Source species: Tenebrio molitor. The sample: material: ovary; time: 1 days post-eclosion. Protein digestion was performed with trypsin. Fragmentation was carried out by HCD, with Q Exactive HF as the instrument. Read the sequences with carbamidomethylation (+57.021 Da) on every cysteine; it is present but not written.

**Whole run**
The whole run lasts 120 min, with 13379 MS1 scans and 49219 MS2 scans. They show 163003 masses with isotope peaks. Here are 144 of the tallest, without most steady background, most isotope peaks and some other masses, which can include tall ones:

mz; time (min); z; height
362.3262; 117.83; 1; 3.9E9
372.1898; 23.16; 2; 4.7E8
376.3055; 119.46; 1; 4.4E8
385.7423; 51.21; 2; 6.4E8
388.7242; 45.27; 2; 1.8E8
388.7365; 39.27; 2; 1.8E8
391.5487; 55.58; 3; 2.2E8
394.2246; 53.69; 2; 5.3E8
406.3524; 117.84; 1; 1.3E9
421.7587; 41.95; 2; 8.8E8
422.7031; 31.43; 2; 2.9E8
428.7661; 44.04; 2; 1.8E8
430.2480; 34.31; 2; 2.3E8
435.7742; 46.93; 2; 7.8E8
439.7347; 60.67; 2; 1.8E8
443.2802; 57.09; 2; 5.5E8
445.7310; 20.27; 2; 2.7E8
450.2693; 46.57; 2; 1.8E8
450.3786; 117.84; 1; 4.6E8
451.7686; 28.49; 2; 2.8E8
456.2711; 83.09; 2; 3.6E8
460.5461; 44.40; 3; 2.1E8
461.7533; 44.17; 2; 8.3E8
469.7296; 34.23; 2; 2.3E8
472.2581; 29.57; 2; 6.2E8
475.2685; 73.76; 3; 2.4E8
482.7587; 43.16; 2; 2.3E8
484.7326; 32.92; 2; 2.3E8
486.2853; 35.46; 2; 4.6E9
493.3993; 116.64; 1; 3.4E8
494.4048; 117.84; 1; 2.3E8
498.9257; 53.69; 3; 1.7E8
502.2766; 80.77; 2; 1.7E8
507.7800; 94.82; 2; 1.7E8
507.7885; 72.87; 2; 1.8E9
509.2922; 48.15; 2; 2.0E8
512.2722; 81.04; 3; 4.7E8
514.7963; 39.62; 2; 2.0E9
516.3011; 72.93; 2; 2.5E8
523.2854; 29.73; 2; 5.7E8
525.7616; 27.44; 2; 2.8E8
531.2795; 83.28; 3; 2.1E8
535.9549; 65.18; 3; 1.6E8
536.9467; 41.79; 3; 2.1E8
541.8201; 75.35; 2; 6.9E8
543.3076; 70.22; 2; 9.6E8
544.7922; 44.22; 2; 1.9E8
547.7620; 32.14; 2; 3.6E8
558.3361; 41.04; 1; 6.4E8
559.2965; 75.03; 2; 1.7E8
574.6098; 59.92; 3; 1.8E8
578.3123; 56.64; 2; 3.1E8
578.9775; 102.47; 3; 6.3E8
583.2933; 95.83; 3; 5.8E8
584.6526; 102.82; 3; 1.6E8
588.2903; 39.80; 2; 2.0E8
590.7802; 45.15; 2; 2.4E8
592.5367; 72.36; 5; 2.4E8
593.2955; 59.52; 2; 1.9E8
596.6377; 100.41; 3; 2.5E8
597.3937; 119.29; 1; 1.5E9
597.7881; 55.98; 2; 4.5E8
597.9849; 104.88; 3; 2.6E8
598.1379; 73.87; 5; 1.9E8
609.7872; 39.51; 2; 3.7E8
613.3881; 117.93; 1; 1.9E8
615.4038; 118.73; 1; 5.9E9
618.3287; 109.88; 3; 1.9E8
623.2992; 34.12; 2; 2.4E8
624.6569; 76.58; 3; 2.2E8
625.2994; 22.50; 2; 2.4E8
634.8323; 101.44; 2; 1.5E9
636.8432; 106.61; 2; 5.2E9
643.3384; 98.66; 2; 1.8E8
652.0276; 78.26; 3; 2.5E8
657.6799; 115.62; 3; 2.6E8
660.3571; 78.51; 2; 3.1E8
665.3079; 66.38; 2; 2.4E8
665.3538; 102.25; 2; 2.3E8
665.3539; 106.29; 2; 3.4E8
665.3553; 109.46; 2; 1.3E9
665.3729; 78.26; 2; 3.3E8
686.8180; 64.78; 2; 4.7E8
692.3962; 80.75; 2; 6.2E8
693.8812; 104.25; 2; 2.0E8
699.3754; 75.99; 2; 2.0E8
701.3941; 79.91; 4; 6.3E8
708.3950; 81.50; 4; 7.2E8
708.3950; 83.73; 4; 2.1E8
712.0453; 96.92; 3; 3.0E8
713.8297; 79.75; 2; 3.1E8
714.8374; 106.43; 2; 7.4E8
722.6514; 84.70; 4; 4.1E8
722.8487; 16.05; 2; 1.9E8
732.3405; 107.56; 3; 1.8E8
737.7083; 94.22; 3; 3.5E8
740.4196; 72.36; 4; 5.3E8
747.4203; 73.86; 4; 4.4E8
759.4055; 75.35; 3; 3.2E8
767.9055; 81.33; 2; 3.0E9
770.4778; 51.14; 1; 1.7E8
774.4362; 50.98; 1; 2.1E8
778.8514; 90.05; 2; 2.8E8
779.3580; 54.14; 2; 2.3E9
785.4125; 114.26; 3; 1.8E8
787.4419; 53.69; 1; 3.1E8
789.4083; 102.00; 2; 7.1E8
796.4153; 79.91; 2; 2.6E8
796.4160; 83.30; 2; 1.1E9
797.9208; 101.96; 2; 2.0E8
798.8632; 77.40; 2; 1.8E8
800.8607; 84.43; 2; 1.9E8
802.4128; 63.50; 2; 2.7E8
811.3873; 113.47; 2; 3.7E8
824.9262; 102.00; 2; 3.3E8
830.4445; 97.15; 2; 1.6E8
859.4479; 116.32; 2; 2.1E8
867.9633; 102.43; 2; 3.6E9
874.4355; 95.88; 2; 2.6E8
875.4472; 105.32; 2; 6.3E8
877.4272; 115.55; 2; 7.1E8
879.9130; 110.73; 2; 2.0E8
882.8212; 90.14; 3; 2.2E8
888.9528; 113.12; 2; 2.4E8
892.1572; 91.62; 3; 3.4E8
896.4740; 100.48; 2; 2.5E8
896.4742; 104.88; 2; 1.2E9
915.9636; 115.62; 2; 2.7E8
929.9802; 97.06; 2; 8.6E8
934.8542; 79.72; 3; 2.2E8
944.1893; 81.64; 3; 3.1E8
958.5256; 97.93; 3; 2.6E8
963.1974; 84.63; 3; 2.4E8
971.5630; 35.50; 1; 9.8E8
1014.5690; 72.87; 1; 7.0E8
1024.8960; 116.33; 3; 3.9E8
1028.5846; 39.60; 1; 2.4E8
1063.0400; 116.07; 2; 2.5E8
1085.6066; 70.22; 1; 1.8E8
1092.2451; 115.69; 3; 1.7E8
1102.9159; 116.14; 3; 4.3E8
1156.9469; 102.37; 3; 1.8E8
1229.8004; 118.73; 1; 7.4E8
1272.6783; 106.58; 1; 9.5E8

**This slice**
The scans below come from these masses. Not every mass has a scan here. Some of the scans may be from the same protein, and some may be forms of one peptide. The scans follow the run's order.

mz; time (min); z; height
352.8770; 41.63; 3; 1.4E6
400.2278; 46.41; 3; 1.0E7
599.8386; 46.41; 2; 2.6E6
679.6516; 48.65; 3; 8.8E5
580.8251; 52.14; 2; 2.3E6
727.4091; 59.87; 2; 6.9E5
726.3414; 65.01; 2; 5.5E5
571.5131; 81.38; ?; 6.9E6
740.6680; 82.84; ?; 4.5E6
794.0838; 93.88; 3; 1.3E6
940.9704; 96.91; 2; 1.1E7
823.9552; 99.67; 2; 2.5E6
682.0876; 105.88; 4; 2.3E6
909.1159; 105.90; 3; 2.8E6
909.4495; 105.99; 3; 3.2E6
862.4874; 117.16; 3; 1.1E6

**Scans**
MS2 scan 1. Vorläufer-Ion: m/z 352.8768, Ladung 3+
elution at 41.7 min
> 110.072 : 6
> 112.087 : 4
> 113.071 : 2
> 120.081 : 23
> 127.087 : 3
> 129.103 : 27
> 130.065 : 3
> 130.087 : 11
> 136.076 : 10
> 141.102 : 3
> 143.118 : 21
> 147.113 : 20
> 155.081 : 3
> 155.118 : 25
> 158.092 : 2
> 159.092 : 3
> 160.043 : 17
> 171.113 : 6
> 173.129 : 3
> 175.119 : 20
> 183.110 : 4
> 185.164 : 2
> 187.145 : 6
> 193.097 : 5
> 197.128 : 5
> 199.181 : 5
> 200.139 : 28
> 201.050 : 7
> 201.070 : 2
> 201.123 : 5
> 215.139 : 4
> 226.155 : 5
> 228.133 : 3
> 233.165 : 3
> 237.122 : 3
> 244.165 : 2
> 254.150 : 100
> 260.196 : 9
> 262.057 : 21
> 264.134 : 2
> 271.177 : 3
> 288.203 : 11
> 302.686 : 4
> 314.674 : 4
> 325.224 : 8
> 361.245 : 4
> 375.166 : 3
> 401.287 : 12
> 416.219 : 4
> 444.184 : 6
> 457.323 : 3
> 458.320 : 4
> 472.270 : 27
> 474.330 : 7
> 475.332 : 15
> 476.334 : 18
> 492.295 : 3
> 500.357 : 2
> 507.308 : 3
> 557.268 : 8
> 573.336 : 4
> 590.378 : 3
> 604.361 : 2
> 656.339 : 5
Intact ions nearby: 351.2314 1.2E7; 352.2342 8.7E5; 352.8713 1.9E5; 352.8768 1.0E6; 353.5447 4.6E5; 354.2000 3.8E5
Peak identities: 175.119 -> y1, 288.203 -> y2, 401.287 -> y3, 500.357 -> y4, 472.270 -> y8^2+, 171.113 -> b2, 557.268 -> b5, 656.339 -> b6, 158.092 -> y1-17, 271.177 -> y2-17, 143.118 -> a2, 112.087 -> imm R-17
Possible sequences:
- IGRDDVLIR (0.99)

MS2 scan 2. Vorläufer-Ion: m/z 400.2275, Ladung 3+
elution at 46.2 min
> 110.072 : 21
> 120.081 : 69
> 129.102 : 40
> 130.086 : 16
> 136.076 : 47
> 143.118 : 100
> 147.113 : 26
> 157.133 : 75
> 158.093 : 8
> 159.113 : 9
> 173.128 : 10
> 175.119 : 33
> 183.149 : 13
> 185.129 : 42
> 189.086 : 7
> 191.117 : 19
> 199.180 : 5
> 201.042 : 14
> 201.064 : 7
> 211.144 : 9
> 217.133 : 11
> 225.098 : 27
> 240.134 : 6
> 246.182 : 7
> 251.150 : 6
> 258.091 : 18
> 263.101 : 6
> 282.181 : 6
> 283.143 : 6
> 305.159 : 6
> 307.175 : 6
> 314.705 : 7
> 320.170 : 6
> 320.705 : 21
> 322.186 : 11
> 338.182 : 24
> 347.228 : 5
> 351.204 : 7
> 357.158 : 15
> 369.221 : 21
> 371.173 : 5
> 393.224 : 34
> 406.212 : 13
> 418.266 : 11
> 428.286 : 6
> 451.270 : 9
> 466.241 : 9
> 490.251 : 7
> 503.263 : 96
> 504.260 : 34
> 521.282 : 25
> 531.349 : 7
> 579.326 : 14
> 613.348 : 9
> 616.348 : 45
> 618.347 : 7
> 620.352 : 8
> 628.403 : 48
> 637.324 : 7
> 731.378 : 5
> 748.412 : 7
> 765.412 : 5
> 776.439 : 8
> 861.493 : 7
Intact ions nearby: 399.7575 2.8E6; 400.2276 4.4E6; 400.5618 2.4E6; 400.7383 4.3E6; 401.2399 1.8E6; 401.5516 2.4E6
Peak identities: 175.119 -> y1, 322.186 -> y2, 393.224 -> y3, 521.282 -> y4, 620.352 -> y5, 748.412 -> y6, 861.493 -> y7, 338.182 -> b3, 451.270 -> b4, 579.326 -> b5, 158.093 -> y1-17, 305.159 -> y2-17, 504.260 -> y4-17, 731.378 -> y6-17, 320.170 -> b3-18, 217.133 -> b4-18^2+, 173.128 -> a2, 466.241 -> internal-SHLQ, 110.072 -> imm H, 120.081 -> imm F
Possible sequences:
- ISHLQVQAFR (0.99)

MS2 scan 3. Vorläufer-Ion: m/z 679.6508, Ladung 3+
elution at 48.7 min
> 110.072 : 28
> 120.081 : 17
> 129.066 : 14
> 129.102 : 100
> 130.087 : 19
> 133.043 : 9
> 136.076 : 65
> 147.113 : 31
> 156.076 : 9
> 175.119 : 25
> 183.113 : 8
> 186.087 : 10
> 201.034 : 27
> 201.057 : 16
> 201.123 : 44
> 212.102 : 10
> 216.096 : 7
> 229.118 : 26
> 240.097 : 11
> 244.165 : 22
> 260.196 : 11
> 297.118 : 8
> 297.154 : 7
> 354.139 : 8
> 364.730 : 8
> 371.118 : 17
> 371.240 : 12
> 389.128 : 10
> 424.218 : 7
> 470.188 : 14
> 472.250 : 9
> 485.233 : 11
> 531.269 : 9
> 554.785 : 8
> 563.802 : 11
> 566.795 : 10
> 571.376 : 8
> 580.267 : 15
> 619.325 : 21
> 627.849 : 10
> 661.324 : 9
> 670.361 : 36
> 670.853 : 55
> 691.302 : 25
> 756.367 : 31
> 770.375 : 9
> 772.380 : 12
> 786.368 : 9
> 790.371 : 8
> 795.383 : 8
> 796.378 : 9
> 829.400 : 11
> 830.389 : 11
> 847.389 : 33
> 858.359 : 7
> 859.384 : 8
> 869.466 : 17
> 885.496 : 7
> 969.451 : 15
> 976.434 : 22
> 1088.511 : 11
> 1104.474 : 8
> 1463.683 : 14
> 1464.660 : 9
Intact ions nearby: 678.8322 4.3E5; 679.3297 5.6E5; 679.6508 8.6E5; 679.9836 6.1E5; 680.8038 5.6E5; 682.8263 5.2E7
Peak identities: 175.119 -> y1, 371.240 -> y3, 531.269 -> y4, 691.302 -> y5, 790.371 -> y6, 847.389 -> y7, 976.434 -> y8, 1463.683 -> y12, 796.378 -> y13^2+, 229.118 -> b2, 770.375 -> b7, 201.123 -> a2, 133.043 -> imm C(cam), 136.076 -> imm Y
Possible sequences:
- VEGCKPVYQEGVCCPVR (0.99)

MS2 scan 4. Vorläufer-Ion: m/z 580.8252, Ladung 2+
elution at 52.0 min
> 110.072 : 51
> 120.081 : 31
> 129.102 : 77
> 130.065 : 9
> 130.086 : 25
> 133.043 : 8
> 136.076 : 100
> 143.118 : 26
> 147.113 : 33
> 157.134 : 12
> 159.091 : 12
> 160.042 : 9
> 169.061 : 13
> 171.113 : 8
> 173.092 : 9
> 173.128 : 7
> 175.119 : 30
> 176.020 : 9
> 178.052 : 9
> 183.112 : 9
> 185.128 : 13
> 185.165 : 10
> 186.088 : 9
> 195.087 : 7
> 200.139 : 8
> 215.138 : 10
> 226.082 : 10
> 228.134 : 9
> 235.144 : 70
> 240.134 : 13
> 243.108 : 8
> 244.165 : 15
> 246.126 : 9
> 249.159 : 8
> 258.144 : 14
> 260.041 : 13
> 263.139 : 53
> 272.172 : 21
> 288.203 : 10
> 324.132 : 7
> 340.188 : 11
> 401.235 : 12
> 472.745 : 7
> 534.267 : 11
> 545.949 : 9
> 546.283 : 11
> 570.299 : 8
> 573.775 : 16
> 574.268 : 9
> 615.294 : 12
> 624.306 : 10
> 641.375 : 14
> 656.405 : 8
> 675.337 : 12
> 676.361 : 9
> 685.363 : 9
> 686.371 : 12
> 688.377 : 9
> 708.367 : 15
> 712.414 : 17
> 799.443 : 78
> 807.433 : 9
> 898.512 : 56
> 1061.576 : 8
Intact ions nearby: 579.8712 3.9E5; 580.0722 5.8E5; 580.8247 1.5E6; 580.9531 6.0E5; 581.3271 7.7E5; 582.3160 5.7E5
Peak identities: 175.119 -> y1, 272.172 -> y2, 641.375 -> y5, 712.414 -> y6, 799.443 -> y7, 898.512 -> y8, 1061.576 -> y9, 263.139 -> b2, 235.144 -> a2, 240.134 -> internal-VSA-18, 258.144 -> internal-VSA, 136.076 -> imm Y
Possible sequences:
- VYVSAQQIPR (0.99)

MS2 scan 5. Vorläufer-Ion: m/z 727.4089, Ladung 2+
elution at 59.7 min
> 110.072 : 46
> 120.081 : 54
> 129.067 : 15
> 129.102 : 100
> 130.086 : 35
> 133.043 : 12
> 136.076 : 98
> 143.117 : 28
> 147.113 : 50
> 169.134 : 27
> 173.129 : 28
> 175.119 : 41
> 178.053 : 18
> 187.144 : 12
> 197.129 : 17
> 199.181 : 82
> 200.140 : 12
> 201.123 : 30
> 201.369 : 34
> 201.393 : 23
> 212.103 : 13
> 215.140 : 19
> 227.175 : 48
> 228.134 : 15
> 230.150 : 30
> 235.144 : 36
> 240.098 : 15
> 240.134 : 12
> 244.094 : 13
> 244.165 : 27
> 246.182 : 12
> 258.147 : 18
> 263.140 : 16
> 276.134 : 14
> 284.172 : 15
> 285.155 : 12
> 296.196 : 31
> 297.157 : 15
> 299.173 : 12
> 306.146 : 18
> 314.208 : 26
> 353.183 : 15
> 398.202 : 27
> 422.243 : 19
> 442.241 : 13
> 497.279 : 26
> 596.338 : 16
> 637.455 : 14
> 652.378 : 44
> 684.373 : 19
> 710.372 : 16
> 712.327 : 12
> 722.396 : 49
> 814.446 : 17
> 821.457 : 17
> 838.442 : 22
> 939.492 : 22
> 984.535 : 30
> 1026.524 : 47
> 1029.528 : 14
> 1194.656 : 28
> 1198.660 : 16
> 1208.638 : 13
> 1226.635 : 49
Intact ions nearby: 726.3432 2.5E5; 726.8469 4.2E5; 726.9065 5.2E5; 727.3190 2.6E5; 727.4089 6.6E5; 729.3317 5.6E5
Peak identities: 147.113 -> y1, 284.172 -> y2, 442.241 -> y4, 652.378 -> y6, 838.442 -> y8, 939.492 -> y9, 1026.524 -> y10, 1226.635 -> y12, 227.175 -> b2, 314.208 -> b3, 129.102 -> y1-18, 130.086 -> y1-17, 1208.638 -> y12-18, 296.196 -> b3-18, 199.181 -> a2, 110.072 -> imm H
Possible sequences:
- IISLSTGEPLGTHK picked at isotope +1 (0.99)

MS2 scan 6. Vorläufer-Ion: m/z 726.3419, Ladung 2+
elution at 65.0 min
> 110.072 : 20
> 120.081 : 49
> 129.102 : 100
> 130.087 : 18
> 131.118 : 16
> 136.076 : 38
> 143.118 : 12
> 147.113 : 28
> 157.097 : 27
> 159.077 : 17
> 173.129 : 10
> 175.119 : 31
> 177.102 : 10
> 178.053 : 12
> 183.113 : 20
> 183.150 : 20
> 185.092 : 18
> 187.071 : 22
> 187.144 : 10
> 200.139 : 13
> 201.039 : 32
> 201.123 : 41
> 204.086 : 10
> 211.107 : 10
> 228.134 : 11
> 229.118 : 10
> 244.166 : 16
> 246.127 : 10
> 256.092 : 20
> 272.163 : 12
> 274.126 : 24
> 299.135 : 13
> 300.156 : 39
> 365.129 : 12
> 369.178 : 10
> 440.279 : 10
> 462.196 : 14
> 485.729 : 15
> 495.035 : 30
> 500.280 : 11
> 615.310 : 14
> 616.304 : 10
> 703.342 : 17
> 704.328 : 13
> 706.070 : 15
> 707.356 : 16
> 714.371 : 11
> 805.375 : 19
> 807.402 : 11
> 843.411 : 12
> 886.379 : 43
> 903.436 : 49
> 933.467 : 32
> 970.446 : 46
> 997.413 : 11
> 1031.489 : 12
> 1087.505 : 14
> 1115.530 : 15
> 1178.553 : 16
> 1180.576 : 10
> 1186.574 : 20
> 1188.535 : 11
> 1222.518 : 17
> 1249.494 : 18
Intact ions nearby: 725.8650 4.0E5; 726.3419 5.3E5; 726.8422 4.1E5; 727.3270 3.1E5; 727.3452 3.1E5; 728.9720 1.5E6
Peak identities: 147.113 -> y1, 903.436 -> y8, 1031.489 -> y10, 1178.553 -> y11, 274.126 -> b2, 129.102 -> y1-18, 130.087 -> y1-17, 246.127 -> a2, 120.081 -> imm F
Possible sequences:
- LCFGAPANCINSK (0.70)

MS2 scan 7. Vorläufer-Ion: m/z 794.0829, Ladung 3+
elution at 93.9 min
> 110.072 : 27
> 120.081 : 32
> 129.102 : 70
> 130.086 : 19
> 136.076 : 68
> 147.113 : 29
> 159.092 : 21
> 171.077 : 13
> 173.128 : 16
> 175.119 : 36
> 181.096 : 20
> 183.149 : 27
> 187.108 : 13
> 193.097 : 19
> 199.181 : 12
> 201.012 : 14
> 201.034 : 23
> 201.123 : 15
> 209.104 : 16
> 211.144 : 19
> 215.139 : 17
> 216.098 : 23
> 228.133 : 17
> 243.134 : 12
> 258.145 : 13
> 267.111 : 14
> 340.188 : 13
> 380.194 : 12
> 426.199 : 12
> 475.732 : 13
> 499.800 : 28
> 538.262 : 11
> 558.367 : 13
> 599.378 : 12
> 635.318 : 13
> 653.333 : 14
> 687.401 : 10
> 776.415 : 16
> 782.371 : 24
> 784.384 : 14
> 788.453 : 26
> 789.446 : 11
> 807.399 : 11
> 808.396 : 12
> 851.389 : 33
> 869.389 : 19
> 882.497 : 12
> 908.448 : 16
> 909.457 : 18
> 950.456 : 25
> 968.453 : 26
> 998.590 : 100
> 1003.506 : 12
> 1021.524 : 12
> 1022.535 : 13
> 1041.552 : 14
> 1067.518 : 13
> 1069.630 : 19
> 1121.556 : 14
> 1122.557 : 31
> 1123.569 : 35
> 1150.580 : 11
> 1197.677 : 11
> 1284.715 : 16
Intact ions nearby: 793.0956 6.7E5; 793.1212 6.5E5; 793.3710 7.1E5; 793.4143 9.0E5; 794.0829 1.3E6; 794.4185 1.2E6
Peak identities: 147.113 -> y1, 558.367 -> y5, 687.401 -> y6, 788.453 -> y7, 998.590 -> y9, 499.800 -> y9^2+, 1069.630 -> y10, 1197.677 -> y12, 1284.715 -> y13, 267.111 -> b2, 380.194 -> b3, 653.333 -> b6, 782.371 -> b7, 869.389 -> b8, 968.453 -> b9, 129.102 -> y1-18, 130.086 -> y1-17, 258.145 -> y2-17, 635.318 -> b6-18, 851.389 -> b8-18, 426.199 -> b8-18^2+, 950.456 -> b9-18, 475.732 -> b9-18^2+, 216.098 -> internal-SGA, 110.072 -> imm H
Possible sequences:
- EHLSSVESVQSGAAPLTEGLLQK (0.99)

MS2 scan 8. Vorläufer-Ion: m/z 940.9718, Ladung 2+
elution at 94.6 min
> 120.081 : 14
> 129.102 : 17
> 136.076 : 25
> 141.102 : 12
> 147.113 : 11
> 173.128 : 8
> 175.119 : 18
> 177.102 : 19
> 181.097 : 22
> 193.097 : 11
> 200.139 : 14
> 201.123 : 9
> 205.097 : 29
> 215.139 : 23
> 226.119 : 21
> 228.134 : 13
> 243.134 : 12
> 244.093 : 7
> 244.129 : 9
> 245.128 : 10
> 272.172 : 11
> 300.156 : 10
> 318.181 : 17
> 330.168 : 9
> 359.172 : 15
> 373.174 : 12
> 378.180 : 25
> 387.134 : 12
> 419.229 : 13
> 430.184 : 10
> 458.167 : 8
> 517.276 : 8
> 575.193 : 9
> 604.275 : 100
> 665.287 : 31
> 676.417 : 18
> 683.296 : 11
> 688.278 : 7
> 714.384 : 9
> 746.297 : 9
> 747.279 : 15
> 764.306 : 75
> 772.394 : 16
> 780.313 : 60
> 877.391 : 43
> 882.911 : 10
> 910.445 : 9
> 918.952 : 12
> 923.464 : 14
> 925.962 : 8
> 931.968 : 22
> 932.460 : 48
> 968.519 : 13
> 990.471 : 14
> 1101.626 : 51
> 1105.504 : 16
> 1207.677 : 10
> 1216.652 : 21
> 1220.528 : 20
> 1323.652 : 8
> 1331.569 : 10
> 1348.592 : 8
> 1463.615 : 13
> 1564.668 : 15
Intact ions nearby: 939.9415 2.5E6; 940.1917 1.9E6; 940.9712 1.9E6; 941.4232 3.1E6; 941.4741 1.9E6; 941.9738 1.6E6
Peak identities: 175.119 -> y1, 272.172 -> y2, 676.417 -> y6, 923.464 -> y8, 517.276 -> y9-18^2+, 931.968 -> parent-18^2+, 932.460 -> parent-17^2+
Possible sequences:
- SDIICLQQSCPPPIPR (0.90)

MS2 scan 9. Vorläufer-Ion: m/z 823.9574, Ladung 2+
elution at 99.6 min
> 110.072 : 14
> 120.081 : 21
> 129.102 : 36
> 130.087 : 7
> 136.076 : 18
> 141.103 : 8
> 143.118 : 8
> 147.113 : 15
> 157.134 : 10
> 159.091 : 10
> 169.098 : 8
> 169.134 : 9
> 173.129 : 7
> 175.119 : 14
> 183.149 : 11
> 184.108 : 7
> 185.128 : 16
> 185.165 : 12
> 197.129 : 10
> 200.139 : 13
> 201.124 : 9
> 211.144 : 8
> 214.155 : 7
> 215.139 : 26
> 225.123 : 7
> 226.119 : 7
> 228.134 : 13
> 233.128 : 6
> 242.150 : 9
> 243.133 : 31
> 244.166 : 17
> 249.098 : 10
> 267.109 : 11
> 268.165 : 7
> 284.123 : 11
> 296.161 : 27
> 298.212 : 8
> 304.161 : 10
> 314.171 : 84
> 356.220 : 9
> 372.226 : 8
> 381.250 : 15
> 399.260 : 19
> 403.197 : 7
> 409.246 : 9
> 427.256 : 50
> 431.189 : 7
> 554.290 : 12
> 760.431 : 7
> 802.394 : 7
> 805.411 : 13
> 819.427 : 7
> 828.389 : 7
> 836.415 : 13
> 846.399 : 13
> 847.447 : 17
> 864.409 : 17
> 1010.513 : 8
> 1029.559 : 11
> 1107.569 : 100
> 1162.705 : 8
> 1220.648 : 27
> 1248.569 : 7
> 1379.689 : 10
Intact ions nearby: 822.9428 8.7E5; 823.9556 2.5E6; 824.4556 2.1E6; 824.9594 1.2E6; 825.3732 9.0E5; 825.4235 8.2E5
Peak identities: 147.113 -> y1, 244.166 -> y2, 847.447 -> y9, 1010.513 -> y10, 1107.569 -> y11, 554.290 -> y11^2+, 1220.648 -> y12, 243.133 -> b2, 314.171 -> b3, 427.256 -> b4, 129.102 -> y1-18, 130.087 -> y1-17, 225.123 -> b2-18, 296.161 -> b3-18, 409.246 -> b4-18, 215.139 -> a2, 399.260 -> a4, 157.134 -> internal-IA-28, 183.149 -> internal-LP-28, 185.128 -> internal-IA, 211.144 -> internal-LP, 268.165 -> internal-GLP, 298.212 -> internal-IAI, 136.076 -> imm Y
Possible sequences:
- EIAILPYSSGTTGLPK (0.99)

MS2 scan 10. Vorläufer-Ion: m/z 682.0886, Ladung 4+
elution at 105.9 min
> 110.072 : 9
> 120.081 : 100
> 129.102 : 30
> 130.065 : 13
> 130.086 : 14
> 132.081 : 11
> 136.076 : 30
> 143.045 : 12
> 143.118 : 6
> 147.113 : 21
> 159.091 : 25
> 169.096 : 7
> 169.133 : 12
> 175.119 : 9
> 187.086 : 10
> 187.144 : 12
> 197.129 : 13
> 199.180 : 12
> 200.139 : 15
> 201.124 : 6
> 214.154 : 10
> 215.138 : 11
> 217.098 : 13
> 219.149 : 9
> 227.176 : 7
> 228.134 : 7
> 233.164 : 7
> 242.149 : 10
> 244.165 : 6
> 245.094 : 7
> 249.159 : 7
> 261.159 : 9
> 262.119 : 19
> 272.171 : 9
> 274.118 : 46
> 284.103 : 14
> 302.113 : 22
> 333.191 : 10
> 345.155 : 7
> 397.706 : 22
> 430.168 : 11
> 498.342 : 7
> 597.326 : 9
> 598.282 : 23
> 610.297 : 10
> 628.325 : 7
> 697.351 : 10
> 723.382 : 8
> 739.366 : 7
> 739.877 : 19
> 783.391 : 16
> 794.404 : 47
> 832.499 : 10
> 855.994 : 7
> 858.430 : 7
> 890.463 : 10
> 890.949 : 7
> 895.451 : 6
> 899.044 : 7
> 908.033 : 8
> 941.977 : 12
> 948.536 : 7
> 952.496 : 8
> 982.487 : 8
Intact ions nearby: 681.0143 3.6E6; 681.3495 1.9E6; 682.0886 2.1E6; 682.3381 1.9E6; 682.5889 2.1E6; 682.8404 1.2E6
Peak identities: 147.113 -> y1, 598.282 -> y5, 697.351 -> y6, 794.404 -> y7, 397.706 -> y7^2+, 895.451 -> y8, 982.487 -> y9, 302.113 -> b2, 430.168 -> b3, 129.102 -> y1-18, 130.086 -> y1-17, 284.103 -> b2-18, 274.118 -> a2, 169.133 -> internal-PV-28, 197.129 -> internal-PV, 214.154 -> internal-QL-28, 233.164 -> internal-LF-28, 242.149 -> internal-QL, 261.159 -> internal-LF, 110.072 -> imm H, 120.081 -> imm F, 136.076 -> imm Y, 159.091 -> imm W
Possible sequences:
- DWQLFVLAHNKDEFSTPVSNSYK (0.90)

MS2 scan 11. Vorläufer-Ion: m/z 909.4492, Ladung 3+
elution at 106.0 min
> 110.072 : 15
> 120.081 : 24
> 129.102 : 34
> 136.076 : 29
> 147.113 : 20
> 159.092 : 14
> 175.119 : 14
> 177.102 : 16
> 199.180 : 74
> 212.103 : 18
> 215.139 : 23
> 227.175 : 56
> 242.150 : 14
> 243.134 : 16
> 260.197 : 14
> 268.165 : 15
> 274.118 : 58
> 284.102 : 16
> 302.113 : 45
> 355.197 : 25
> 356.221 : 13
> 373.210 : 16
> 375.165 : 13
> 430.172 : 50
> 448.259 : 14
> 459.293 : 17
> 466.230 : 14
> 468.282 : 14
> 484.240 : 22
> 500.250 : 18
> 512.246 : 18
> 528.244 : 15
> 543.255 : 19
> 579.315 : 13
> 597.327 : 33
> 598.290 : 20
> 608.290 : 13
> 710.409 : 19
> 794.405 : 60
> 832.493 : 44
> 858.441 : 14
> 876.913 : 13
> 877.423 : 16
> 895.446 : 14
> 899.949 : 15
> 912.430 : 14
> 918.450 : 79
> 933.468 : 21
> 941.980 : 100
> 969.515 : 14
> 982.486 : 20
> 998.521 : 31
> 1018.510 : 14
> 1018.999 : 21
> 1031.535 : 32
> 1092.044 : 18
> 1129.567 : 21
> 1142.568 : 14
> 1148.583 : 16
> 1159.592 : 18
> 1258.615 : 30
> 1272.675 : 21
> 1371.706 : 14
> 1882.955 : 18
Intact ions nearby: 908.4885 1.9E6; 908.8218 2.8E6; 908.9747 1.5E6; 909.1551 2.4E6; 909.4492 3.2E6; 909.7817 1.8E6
Peak identities: 147.113 -> y1, 598.290 -> y5, 794.405 -> y7, 895.446 -> y8, 982.486 -> y9, 876.913 -> y15^2+, 912.430 -> y16^2+, 1018.510 -> y18^2+, 1092.044 -> y19^2+, 1148.583 -> y20^2+, 302.113 -> b2, 430.172 -> b3, 543.255 -> b4, 129.102 -> y1-18, 284.102 -> b2-18, 274.118 -> a2, 110.072 -> imm H, 120.081 -> imm F, 136.076 -> imm Y, 159.092 -> imm W, 877.423 -> y15^2+ 13C
Possible sequences:
- DWQLFVLAHNKDEFSTPVSNSYK picked at isotope +1 (0.98)

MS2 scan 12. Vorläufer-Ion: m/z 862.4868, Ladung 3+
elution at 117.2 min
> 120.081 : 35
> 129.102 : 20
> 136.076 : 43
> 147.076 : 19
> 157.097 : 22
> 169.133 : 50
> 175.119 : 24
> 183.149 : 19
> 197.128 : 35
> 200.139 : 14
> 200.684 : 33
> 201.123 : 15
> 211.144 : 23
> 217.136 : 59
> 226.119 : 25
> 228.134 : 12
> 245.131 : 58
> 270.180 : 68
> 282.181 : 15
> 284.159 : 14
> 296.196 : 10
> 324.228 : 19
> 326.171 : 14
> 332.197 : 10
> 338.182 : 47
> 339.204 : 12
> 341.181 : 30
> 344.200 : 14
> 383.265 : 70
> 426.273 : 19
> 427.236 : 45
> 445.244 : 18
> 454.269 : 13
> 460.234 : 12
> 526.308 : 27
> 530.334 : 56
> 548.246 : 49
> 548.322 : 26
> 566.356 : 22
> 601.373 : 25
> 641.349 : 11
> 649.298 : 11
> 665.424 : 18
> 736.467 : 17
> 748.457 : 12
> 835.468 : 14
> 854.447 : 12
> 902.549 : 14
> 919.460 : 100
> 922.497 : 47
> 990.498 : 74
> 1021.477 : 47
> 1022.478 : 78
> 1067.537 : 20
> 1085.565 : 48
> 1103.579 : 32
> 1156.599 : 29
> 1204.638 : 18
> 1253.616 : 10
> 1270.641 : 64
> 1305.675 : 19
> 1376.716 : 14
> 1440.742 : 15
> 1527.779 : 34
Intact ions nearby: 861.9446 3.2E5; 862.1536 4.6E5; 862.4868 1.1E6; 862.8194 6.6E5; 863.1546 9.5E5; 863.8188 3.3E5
Peak identities: 175.119 -> y1, 338.182 -> y2, 919.460 -> y7, 460.234 -> y7^2+, 990.498 -> y8, 1103.579 -> y9, 1204.638 -> y10, 1305.675 -> y11, 1376.716 -> y12, 245.131 -> b2, 344.200 -> b3, 445.244 -> b4, 1085.565 -> y9-18, 427.236 -> b4-18, 526.308 -> b5-18, 217.136 -> a2, 282.181 -> internal-IAP, 324.228 -> internal-PIL, 339.204 -> internal-PQL, 566.356 -> internal-PILLE, 665.424 -> internal-PILLEV, 136.076 -> imm Y
Possible sequences:
- MIVTVPILLEVATTIAPQLQDYR picked at isotope +1 (0.99)

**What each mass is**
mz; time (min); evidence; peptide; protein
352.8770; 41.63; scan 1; IGRDDVLIR; AMP-dependent synthetase/ligase domain-containing protein (A0A8J6LB33)
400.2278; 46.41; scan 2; ISHLQVQAFR; Lysosome-associated membrane glycoprotein 5 (A0A8J6L713)
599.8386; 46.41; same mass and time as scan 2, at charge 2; ISHLQVQAFR; Lysosome-associated membrane glycoprotein 5 (A0A8J6L713)
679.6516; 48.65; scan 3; VEGCKPVYQEGVCCPVR; Tenebrin (Q6R5A9)
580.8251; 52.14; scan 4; VYVSAQQIPR; Tenebrin (Q6R5A9)
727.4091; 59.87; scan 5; IISLSTGEPLGTHK picked at isotope +1; AMP-dependent synthetase/ligase domain-containing protein (A0A8J6LB33)
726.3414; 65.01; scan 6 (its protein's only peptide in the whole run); LCFGAPANCINSK (uncertain); Ferric-chelate reductase 1 (A0A8J6LJL7), if the peptide is right (rests on one peptide)
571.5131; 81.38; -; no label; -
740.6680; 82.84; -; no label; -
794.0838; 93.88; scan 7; EHLSSVESVQSGAAPLTEGLLQK; AMP-dependent synthetase/ligase domain-containing protein (A0A8J6LB33)
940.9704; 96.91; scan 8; SDIICLQQSCPPPIPR; Tenebrin (Q6R5A9)
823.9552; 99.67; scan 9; EIAILPYSSGTTGLPK; AMP-dependent synthetase/ligase domain-containing protein (A0A8J6LB33)
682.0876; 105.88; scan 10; DWQLFVLAHNKDEFSTPVSNSYK; Lysosome-associated membrane glycoprotein 5 (A0A8J6L713)
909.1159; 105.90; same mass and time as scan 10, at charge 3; DWQLFVLAHNKDEFSTPVSNSYK; Lysosome-associated membrane glycoprotein 5 (A0A8J6L713)
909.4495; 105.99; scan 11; DWQLFVLAHNKDEFSTPVSNSYK picked at isotope +1; Lysosome-associated membrane glycoprotein 5 (A0A8J6L713)
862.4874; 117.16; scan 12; MIVTVPILLEVATTIAPQLQDYR picked at isotope +1; AMP-dependent synthetase/ligase domain-containing protein (A0A8J6LB33)

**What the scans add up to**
- Scans 1, 5, 7, 9 and 12: 5 peptides of AMP-dependent synthetase/ligase domain-containing protein (GEV33_008988, A0A8J6LB33). These scans cover residues 242-264, 301-316, 418-440, 445-453 and 491-504 of its 590 residues.
- Scans 2, 10 and 11: 2 peptides of Lysosome-associated membrane glycoprotein 5 (GEV33_012754, A0A8J6L713). These scans cover residues 305-327 and 351-360 of its 516 residues.
- Scans 3, 4 and 8: 3 peptides of Tenebrin (Q6R5A9). These scans cover residues 179-195, 3307-3316 and 3328-3343 of its 3455 residues.